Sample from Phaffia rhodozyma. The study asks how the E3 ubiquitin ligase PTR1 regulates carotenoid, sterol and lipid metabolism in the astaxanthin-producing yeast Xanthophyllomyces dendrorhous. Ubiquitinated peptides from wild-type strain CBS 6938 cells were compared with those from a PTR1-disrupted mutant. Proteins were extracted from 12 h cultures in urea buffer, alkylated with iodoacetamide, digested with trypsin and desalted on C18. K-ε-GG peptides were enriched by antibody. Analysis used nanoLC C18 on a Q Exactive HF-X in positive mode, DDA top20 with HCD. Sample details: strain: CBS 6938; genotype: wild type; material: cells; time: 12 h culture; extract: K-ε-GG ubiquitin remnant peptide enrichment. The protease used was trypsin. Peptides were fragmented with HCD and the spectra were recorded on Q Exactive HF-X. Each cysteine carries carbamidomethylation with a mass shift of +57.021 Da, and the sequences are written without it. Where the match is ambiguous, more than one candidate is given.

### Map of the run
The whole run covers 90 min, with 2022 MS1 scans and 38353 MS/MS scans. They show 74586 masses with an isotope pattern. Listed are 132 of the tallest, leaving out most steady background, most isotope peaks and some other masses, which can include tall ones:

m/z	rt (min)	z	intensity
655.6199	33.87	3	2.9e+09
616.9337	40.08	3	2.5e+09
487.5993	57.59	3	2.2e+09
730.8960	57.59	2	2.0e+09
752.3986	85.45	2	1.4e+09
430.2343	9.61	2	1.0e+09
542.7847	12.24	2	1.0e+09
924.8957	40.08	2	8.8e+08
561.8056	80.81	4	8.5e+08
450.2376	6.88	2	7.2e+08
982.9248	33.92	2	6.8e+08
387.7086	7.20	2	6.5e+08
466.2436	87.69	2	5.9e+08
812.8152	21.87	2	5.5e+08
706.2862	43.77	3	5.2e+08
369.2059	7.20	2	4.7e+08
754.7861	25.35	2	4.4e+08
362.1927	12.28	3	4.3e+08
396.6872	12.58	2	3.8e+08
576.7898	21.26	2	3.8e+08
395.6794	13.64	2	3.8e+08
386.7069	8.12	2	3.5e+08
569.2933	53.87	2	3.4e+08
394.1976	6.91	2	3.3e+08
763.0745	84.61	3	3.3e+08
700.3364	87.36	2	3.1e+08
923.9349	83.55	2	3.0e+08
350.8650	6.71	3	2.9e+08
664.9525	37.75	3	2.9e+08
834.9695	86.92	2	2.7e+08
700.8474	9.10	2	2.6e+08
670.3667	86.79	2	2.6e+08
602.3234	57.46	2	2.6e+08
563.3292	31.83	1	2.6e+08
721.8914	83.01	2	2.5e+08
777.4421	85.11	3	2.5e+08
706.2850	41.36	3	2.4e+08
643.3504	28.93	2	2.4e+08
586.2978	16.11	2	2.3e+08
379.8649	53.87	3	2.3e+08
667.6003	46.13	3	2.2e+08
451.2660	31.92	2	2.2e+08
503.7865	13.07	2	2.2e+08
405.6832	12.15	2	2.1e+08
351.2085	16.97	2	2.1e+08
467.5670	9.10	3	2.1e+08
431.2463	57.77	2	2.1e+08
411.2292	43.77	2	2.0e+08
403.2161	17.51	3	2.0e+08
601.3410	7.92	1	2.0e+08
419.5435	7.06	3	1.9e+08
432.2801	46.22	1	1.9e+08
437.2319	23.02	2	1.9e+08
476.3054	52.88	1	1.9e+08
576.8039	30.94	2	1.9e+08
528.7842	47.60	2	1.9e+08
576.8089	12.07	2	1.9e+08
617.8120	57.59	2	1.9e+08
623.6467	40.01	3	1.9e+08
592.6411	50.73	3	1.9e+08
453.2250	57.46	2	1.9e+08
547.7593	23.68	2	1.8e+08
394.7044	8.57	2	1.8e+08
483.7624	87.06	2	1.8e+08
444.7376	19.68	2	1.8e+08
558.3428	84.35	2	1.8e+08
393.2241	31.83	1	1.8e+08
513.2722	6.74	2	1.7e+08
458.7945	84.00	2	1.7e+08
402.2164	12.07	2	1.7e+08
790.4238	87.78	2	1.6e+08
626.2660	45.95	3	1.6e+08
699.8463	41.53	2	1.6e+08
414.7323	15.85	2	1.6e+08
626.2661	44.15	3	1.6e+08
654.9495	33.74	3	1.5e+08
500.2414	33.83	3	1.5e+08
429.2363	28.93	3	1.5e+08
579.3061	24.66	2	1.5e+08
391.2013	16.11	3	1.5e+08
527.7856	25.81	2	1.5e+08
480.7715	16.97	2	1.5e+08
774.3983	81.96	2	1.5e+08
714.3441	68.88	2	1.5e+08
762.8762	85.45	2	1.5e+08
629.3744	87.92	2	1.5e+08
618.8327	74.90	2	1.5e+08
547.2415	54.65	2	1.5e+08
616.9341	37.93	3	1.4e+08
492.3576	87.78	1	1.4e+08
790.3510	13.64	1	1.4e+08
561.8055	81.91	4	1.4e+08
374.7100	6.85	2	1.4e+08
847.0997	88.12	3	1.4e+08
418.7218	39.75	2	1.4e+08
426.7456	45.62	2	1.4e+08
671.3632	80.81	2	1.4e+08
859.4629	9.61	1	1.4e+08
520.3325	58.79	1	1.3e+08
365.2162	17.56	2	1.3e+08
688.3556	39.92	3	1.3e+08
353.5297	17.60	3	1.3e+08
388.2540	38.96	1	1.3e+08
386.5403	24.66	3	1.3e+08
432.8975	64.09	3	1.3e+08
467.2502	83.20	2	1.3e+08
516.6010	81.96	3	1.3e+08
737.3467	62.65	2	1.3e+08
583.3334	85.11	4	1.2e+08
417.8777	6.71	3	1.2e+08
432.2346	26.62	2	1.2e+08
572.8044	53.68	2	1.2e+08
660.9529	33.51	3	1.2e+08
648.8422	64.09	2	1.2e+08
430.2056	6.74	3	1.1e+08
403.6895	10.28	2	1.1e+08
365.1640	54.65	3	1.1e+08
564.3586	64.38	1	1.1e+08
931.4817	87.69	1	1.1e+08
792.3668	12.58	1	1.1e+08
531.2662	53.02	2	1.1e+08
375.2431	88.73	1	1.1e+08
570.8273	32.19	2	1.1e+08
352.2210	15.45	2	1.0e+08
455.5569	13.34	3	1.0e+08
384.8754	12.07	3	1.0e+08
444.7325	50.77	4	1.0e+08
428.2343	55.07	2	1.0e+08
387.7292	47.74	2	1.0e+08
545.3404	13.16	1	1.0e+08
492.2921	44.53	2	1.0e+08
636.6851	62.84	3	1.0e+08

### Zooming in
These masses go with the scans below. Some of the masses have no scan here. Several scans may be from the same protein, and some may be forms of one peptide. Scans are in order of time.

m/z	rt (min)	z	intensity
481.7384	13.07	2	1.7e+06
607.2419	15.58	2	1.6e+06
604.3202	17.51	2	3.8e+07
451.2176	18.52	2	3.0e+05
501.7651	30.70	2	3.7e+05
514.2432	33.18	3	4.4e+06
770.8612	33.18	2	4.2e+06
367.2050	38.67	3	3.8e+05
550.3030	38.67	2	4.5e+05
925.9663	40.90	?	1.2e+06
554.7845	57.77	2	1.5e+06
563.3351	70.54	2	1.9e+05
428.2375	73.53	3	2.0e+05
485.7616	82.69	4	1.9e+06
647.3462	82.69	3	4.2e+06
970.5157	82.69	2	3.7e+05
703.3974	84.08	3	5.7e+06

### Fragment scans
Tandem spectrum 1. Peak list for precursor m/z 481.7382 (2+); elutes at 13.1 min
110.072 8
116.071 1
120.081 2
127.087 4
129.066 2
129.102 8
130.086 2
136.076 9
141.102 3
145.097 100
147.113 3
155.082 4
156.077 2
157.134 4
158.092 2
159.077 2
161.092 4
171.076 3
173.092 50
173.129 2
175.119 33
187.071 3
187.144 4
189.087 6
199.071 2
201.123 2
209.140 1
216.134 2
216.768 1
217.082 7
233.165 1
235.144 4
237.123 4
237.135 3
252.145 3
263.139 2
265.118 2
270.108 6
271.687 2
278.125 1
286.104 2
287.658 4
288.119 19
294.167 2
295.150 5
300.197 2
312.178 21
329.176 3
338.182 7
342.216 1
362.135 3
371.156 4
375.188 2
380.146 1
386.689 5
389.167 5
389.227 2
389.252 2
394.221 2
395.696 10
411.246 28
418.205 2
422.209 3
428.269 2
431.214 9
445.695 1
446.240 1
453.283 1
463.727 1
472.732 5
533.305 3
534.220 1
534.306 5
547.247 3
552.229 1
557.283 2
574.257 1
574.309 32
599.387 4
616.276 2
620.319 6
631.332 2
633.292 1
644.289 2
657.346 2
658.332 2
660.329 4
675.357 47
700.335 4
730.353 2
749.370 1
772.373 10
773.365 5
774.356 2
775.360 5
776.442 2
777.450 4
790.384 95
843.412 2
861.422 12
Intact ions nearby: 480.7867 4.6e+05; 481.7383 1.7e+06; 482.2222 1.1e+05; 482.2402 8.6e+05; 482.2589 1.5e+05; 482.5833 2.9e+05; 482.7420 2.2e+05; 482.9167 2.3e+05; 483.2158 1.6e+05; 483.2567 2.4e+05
Leading candidate: TADTYVHR, confident
Annotation: {"imm. H": 110.072, "imm. Y": 136.076, "a2": 145.097, "b2-H2O": 155.082, "y1-NH3": 158.092, "internal AD-CO": 159.077, "b2": 173.092, "y1": 175.119, "internal AD": 187.071, "internal DT-CO": 189.087, "internal DT-H2O": 199.071, "internal VH-CO": 209.140, "internal DT": 217.082, "internal YV-CO": 235.144, "internal TY-CO": 237.123, "internal VH": 237.135, "internal YV": 263.139, "internal TY": 265.118, "b3-H2O": 270.108, "y4++": 287.658, "b3": 288.119, "y2-H2O": 294.167, "y2-NH3": 295.150, "y2": 312.178, "y5-H2O++": 329.176, "y5++": 338.182, "internal DTY-H2O": 362.135, "b4-H2O": 371.156, "internal DTY": 380.146, "y6-H2O++": 386.689, "b4": 389.167, "y3-NH3": 394.221, "y6++": 395.696, "y3": 411.246, "y7-H2O++": 422.209, "y7++": 431.214, "precursor-H2O++": 472.732, "b5-H2O": 534.220, "b5": 552.229, "y4-NH3": 557.283, "y4": 574.309, "b6-H2O": 633.292, "y5-H2O": 657.346, "y5-NH3": 658.332, "y5": 675.357, "y6-H2O": 772.373, "y6": 790.384, "y7-H2O": 843.412, "y7": 861.422}

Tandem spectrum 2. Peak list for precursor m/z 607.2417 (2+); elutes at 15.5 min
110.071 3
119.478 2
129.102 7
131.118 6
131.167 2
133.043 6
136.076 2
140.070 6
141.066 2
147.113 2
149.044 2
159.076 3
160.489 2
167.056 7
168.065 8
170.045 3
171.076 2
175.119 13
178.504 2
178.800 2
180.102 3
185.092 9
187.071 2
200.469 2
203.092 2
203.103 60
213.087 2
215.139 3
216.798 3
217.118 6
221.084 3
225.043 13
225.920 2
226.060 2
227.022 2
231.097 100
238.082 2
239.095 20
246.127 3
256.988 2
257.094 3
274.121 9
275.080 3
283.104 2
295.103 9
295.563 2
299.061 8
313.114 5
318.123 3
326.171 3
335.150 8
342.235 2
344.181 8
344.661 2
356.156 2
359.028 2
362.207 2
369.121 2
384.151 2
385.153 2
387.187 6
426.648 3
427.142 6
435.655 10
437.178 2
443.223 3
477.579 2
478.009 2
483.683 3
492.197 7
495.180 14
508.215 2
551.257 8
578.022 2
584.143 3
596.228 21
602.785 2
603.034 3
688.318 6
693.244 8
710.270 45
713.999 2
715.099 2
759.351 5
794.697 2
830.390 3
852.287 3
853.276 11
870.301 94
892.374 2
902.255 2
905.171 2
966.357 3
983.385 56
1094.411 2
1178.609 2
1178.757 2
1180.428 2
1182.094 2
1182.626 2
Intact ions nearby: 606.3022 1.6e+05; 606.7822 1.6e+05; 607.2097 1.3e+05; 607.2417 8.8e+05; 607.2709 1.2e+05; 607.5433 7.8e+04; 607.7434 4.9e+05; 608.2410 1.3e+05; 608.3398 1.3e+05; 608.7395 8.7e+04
Leading candidate: TEICNTCCR, confident
Annotation: {"imm. C(cam)": 133.043, "y1": 175.119, "a2": 203.103, "b2-H2O": 213.087, "b2": 231.097, "internal IC-CO": 246.127, "internal IC": 274.121, "internal CN": 275.080, "y2-NH3": 318.123, "b3-H2O": 326.171, "y2": 335.150, "b3": 344.181, "y6-H2O++": 426.648, "y6-NH3++": 427.142, "y6++": 435.655, "y7-NH3++": 483.683, "y7++": 492.197, "y3": 495.180, "y4": 596.228, "y5-NH3": 693.244, "y5": 710.270, "y6-H2O": 852.287, "y6-NH3": 853.276, "y6": 870.301, "y7-NH3": 966.357, "y7": 983.385, "y8-H2O": 1094.411}

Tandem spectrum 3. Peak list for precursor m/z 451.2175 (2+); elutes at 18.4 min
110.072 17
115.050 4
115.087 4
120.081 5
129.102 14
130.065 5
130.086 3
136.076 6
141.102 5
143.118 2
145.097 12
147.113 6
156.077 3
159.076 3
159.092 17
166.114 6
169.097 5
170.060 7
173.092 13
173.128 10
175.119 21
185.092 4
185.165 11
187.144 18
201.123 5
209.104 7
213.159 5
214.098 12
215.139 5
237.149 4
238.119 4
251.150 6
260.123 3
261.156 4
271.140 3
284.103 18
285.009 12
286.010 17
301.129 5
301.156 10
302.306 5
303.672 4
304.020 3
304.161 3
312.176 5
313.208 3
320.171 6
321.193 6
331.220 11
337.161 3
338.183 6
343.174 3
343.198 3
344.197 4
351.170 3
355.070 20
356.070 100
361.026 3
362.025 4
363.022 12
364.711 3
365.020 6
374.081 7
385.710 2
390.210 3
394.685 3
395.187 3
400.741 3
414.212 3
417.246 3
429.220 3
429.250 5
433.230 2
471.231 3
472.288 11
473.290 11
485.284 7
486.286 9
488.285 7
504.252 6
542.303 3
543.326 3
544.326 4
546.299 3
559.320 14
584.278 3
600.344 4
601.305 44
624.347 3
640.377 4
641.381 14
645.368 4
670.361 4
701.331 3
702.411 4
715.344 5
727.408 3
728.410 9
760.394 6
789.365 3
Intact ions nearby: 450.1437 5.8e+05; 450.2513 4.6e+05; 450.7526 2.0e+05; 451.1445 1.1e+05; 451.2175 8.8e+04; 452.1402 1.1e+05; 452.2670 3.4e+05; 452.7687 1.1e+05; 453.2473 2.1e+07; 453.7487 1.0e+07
Leading candidate: WNPGQGSR, fairly confident
Annotation: {"imm. W": 159.092, "y1": 175.119, "b2-NH3": 284.103, "b2": 301.129, "y6++": 301.156, "y4-H2O": 429.220, "y5": 504.252, "y6-NH3": 584.278, "y6": 601.305, "y7": 715.344}

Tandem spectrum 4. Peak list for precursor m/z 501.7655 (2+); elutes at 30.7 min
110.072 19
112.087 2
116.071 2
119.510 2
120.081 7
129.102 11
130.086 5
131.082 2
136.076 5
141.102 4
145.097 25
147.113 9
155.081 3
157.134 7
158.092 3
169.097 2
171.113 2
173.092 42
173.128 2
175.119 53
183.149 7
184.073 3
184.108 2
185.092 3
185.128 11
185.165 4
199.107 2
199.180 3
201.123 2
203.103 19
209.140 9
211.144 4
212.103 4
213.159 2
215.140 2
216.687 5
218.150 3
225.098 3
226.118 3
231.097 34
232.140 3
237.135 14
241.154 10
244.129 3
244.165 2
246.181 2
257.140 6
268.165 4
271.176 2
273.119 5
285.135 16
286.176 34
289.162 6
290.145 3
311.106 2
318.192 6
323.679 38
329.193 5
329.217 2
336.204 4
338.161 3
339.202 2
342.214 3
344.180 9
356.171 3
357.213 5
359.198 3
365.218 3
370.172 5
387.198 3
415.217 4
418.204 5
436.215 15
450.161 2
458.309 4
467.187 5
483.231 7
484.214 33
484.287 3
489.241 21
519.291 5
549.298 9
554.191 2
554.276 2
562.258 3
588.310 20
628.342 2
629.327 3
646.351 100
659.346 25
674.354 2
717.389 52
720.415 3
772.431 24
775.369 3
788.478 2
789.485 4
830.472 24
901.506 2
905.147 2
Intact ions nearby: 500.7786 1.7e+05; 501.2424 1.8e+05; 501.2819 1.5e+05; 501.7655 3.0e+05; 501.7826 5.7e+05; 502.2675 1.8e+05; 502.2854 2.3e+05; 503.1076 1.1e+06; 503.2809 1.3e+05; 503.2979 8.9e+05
Leading candidate: TELAVAEGGR, confident
Annotation: {"imm. R-NH3": 112.087, "y1-NH3": 158.092, "y1": 175.119, "a2": 203.103, "b2": 231.097, "y2": 232.140, "y3": 289.162, "b3": 344.180, "b4": 415.217, "y4": 418.204, "y5": 489.241, "y6": 588.310, "y7": 659.346, "y8": 772.431}

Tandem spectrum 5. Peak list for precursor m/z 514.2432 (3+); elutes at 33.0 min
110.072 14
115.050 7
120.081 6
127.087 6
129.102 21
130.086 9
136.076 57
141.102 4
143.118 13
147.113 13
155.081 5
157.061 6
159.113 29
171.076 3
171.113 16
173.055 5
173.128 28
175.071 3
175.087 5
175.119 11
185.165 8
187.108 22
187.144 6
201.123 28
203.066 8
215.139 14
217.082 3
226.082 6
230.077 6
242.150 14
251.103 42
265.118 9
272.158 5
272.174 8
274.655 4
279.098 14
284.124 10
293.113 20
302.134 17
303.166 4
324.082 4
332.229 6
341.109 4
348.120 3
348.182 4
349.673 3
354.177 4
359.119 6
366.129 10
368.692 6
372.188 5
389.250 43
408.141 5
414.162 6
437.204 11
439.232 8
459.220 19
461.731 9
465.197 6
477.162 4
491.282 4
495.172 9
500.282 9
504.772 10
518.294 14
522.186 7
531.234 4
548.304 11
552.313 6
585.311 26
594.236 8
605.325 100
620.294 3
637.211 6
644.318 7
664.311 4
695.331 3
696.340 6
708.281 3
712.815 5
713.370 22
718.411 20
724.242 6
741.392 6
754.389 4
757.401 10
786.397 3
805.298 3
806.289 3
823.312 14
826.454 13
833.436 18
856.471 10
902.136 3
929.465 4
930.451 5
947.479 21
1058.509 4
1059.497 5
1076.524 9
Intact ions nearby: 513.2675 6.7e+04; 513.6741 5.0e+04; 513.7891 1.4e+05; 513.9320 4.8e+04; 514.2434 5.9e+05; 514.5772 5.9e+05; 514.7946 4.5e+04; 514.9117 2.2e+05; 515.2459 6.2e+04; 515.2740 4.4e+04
Leading candidate: VSDYENDLSEK[GG]K, confident
Annotation: {"y1-H2O": 129.102, "y1-NH3": 130.086, "imm. Y": 136.076, "y1": 147.113, "a2": 159.113, "internal LS-CO": 173.128, "internal SD-CO": 175.071, "b2": 187.108, "internal LS": 201.123, "internal SD": 203.066, "internal SE": 217.082, "internal ND": 230.077, "internal DY-CO": 251.103, "internal YE-CO": 265.118, "internal DY": 279.098, "b3-H2O": 284.124, "internal YE": 293.113, "b3": 302.134, "y4++": 303.166, "internal END-H2O": 341.109, "internal SDY-H2O": 348.120, "internal EK[GG]-H2O": 354.177, "internal END": 359.119, "internal SDY": 366.129, "internal EK[GG]": 372.188, "y2": 389.250, "internal DYE": 408.141, "a4": 437.204, "internal SEK[GG]": 459.220, "b4": 465.197, "internal SDYE": 495.172, "y3-H2O": 500.282, "y3": 518.294, "internal DYEN": 522.186, "b5": 594.236, "y4": 605.325, "y9++": 620.294, "b6": 708.281, "y11-NH3++": 712.815, "y5": 718.411, "b7-H2O": 805.298, "b7-NH3": 806.289, "b7": 823.312, "y6": 833.436, "y7-H2O": 929.465, "y7-NH3": 930.451, "y7": 947.479, "y8-H2O": 1058.509, "y8-NH3": 1059.497, "y8": 1076.524}
Probably co-isolated: AVVLLCSHK (2+, m/z 513.79): b2 171.113, y4 531.234, y5 644.318, y6 757.401, y7 856.471

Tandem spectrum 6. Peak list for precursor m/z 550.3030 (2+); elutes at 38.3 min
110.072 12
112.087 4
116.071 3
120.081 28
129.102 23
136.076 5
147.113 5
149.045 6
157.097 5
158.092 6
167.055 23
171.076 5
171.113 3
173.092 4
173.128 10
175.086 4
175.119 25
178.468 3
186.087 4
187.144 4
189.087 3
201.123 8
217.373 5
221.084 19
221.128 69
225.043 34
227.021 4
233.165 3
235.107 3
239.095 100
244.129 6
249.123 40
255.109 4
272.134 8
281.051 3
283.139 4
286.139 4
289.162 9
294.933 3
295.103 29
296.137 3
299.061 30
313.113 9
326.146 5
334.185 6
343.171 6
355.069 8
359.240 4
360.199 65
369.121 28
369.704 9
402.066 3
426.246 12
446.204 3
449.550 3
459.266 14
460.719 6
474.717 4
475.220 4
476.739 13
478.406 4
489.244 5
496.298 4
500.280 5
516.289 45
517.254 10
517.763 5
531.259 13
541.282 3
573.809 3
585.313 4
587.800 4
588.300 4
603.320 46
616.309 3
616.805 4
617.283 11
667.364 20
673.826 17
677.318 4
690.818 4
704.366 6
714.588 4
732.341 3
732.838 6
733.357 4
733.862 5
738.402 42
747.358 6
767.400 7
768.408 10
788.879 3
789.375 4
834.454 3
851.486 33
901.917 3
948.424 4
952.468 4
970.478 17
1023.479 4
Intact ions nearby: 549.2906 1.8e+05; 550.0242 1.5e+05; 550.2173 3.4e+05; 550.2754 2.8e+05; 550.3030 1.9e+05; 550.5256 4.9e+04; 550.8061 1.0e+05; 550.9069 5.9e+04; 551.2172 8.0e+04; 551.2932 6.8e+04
Leading candidate: TFLAGNHALR, confident
Annotation: {"imm. H": 110.072, "imm. R-NH3": 112.087, "imm. F": 120.081, "y1-NH3": 158.092, "y1": 175.119, "a2": 221.128, "b2": 249.123, "y6++": 334.185, "y3": 359.240, "y7++": 369.704, "y8++": 426.246, "y4": 496.298, "y6": 667.364, "y7": 738.402, "y8-NH3": 834.454, "y8": 851.486}

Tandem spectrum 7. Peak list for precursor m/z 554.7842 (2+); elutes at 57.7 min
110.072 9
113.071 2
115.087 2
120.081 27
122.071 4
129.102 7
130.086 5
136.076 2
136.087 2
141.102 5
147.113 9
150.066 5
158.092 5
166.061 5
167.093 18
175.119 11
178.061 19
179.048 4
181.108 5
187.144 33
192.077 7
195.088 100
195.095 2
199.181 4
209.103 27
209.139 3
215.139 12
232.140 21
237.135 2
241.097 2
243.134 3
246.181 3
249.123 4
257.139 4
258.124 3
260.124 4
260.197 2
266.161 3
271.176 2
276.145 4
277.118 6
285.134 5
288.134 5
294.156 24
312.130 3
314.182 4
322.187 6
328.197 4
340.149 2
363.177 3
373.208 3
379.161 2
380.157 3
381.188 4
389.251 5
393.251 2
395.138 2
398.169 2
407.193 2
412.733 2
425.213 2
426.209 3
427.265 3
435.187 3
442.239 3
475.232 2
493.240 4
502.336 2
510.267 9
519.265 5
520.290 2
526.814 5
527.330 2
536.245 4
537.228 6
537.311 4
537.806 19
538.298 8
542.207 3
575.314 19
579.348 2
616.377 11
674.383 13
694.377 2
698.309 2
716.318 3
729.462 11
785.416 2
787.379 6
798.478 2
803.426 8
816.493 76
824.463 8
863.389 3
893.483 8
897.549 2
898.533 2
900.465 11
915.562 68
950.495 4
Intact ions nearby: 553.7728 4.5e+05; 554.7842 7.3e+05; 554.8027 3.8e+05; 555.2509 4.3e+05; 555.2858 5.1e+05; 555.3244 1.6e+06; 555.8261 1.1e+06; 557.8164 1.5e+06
Leading candidate: AHICSFFVK, confident
Annotation: {"imm. H": 110.072, "imm. F": 120.081, "y1-H2O": 129.102, "y1-NH3": 130.086, "y1": 147.113, "a2": 181.108, "b2": 209.103, "y2": 246.181, "y5++": 314.182, "b3": 322.187, "y3": 393.251, "y8++": 519.265, "b6-H2O": 698.309, "b6": 716.318, "y6": 787.379, "b7": 863.389, "y7": 900.465}
Probably co-isolated: GHVSLNLTLR (2+, m/z 555.32): y1 175.119, b2 195.088, b3 294.156, b4 381.188, y3 389.251, y4 502.336, y5 616.377, y6 729.462, y7 816.493, y8 915.562

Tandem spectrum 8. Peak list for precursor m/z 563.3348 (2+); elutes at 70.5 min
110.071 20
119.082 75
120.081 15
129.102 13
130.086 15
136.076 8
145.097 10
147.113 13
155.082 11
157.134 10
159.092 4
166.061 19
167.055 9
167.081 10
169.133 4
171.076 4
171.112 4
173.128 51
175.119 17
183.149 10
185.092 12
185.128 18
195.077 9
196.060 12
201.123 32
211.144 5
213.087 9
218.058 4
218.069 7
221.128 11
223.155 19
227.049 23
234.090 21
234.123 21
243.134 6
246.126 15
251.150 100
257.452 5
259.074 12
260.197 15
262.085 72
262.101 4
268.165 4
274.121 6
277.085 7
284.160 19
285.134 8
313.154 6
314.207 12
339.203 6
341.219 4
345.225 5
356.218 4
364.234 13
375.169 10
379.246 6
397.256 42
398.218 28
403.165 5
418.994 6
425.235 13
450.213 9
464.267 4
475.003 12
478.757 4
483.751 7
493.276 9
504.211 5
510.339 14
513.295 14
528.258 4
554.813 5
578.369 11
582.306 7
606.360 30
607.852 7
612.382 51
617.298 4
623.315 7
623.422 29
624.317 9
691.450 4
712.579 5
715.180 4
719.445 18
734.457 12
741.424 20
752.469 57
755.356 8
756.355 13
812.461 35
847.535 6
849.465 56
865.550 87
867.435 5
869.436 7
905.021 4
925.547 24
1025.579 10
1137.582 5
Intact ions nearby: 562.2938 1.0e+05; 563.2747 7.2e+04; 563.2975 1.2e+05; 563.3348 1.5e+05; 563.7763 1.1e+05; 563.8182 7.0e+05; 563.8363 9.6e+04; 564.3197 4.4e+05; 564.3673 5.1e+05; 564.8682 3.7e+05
Leading candidate: SILAEPLQVR, confident
Annotation: {"a2": 173.128, "y1": 175.119, "b2": 201.123, "b3": 314.207, "y7-NH3++": 398.218, "y5": 612.382, "y6": 741.424, "y7": 812.461, "y8": 925.547}
Probably co-isolated: TCLELLHLK (2+, m/z 563.82): y1 147.113, y2 260.197, b2 262.085, b3 375.169, y3 397.256, b4 504.211, y4 510.339, b5 617.298, y5 623.422, y6 752.469, y7 865.550, b7 867.435, y8 1025.579

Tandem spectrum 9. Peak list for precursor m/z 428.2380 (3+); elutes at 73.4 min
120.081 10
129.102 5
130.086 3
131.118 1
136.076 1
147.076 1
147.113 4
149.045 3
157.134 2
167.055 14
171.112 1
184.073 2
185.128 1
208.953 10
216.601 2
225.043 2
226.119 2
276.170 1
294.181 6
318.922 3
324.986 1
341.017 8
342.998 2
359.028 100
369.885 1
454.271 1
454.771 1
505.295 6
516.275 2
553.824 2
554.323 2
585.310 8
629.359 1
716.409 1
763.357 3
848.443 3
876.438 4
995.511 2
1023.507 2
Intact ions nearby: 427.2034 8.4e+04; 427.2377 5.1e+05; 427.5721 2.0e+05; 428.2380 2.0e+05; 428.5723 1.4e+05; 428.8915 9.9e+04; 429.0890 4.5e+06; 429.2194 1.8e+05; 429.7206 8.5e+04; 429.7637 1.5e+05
Leading candidate: ICTRPFTIFK, confident
Annotation: {"imm. F": 120.081, "y1-H2O": 129.102, "y1-NH3": 130.086, "y1": 147.113, "y2-H2O": 276.170, "y2": 294.181, "y7++": 454.771, "y8++": 505.295, "y9++": 585.310, "a7": 848.443, "b7": 876.438}

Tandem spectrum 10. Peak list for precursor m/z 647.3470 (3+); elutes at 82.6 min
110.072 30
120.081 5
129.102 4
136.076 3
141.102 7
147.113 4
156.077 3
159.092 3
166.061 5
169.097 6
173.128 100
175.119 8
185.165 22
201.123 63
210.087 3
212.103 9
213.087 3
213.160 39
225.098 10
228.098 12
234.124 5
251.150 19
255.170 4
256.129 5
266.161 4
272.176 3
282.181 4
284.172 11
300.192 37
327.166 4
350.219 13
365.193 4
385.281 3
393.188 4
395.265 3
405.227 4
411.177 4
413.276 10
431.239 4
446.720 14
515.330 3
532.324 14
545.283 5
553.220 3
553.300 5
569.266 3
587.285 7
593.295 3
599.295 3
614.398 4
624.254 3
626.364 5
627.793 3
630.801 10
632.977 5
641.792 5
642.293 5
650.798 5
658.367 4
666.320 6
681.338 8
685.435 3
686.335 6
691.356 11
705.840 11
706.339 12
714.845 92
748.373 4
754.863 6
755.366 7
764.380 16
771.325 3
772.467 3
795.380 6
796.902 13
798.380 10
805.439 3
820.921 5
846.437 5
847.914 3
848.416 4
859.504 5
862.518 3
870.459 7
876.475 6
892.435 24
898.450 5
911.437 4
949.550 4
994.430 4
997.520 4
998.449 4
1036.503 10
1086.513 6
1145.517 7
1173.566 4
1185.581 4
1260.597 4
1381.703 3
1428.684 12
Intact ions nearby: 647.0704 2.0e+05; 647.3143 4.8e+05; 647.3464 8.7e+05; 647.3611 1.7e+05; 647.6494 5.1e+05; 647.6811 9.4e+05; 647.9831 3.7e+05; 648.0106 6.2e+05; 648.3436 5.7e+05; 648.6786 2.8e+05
Leading candidate: SIVLVPASHCAFLNFHK, confident
Annotation: {"imm. H": 110.072, "imm. F": 120.081, "y1-H2O": 129.102, "internal PA-CO": 141.102, "y1": 147.113, "internal PA": 169.097, "a2": 173.128, "internal IV-CO": 185.165, "b2": 201.123, "internal IV": 213.160, "internal SH": 225.098, "internal PAS": 256.129, "y2-H2O": 266.161, "b3-H2O": 282.181, "y2": 284.172, "b3": 300.192, "a4": 385.281, "internal PASH": 393.188, "b4-H2O": 395.265, "b4": 413.276, "y3": 431.239, "y4": 545.283, "internal PASHC": 553.220, "y9++": 587.285, "internal PASHCA": 624.254, "y10++": 630.801, "y5": 658.367, "y11++": 666.320, "y12-H2O++": 705.840, "y12-NH3++": 706.339, "y12++": 714.845, "y13++": 764.380, "y6": 805.439, "y14++": 820.921, "y15++": 870.459, "y7": 876.475, "y8": 1036.503, "y9": 1173.566, "y10": 1260.597, "y12": 1428.684}

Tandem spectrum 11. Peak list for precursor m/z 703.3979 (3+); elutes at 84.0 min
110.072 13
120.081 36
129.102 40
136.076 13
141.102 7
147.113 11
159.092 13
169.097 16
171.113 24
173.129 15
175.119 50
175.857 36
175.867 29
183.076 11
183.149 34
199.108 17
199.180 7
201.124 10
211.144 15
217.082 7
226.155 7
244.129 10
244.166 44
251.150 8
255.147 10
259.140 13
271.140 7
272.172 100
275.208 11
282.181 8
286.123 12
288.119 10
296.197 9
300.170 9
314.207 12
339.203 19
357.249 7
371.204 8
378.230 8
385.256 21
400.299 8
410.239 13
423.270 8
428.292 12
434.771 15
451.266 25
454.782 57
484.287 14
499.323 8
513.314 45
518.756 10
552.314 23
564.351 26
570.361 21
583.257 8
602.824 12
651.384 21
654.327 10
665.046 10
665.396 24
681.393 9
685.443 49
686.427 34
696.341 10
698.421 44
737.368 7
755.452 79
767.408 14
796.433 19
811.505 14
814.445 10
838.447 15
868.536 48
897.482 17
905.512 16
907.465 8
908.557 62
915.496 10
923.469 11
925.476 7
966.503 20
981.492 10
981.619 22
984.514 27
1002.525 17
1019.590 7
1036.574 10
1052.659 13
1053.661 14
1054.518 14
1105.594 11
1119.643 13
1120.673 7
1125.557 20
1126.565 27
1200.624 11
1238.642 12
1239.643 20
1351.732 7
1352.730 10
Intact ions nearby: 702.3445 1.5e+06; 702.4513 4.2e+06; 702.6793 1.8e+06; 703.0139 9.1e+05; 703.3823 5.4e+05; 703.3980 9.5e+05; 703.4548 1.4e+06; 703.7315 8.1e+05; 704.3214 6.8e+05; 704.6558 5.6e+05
Leading candidate: SLLHLSYTSPTPIQAAALPK, confident
Annotation: {"imm. H": 110.072, "y1-H2O": 129.102, "imm. Y": 136.076, "y1": 147.113, "a2": 173.129, "b2": 201.124, "y2-H2O": 226.155, "y2": 244.166, "internal QAA": 271.140, "internal ALP": 282.181, "b3-H2O": 296.197, "b3": 314.207, "internal PIQ": 339.203, "y3": 357.249, "internal PIQA": 410.239, "a4": 423.270, "b4": 451.266, "y9++": 454.782, "y5": 499.323, "internal PIQAAA": 552.314, "b5": 564.351, "y6": 570.361, "b6": 651.384, "y7-NH3": 681.393, "y7": 698.421, "b7-H2O": 796.433, "y8": 811.505, "b7": 814.445, "b8-H2O": 897.482, "y9": 908.557, "b8": 915.496, "b9-H2O": 984.514, "b9": 1002.525, "b11": 1200.624}

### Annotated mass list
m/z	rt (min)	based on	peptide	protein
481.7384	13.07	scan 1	TADTYVHR	ATP-dependent RNA helicase (A0A0F7SUE1)
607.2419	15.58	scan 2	TEICNTCCR	Pre-mRNA-splicing factor SLT11 (A0A0F7SX95)
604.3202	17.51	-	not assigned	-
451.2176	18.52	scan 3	WNPGQGSR	Pre-mRNA-splicing factor SLT11 (A0A0F7SX95)
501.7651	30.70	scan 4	TELAVAEGGR	ATP-dependent RNA helicase (A0A0F7SUE1)
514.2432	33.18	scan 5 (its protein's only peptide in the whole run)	VSDYENDLSEK[GG]K	Major facilitator superfamily domain, general substrate transporter (A0A0F7SSR4) (rests on one peptide)
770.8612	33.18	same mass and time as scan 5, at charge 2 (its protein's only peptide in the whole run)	VSDYENDLSEK[GG]K	Major facilitator superfamily domain, general substrate transporter (A0A0F7SSR4) (rests on one peptide)
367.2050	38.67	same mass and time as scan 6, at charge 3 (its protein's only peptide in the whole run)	TFLAGNHALR	Uncharacterized protein (A0A0F7SMI4) (rests on one peptide)
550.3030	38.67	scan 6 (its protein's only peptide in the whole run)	TFLAGNHALR	Uncharacterized protein (A0A0F7SMI4) (rests on one peptide)
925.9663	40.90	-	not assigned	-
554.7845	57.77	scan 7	AHICSFFVK	Pre-mRNA-splicing factor SLT11 (A0A0F7SX95)
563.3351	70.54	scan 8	SILAEPLQVR	ATP-dependent RNA helicase (A0A0F7SUE1)
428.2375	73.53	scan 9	ICTRPFTIFK	Pre-mRNA-splicing factor SLT11 (A0A0F7SX95)
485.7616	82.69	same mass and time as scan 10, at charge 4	SIVLVPASHCAFLNFHK	Pre-mRNA-splicing factor SLT11 (A0A0F7SX95)
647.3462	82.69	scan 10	SIVLVPASHCAFLNFHK	Pre-mRNA-splicing factor SLT11 (A0A0F7SX95)
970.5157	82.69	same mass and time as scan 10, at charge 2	SIVLVPASHCAFLNFHK	Pre-mRNA-splicing factor SLT11 (A0A0F7SX95)
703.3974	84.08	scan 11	SLLHLSYTSPTPIQAAALPK	ATP-dependent RNA helicase (A0A0F7SUE1)

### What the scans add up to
- Scans 1, 4, 8 and 11: 4 peptides of ATP-dependent RNA helicase (A0A0F7SUE1, Phaffia rhodozyma). These scans cover residues 225-244, 279-288, 681-688 and 815-824 of its 880 residues.
- Scans 2, 3, 7, 9 and 10: 5 peptides of Pre-mRNA-splicing factor SLT11 (A0A0F7SX95, Phaffia rhodozyma). These scans cover residues 44-61, 65-73, 160-168 and 263-279 of its 323 residues.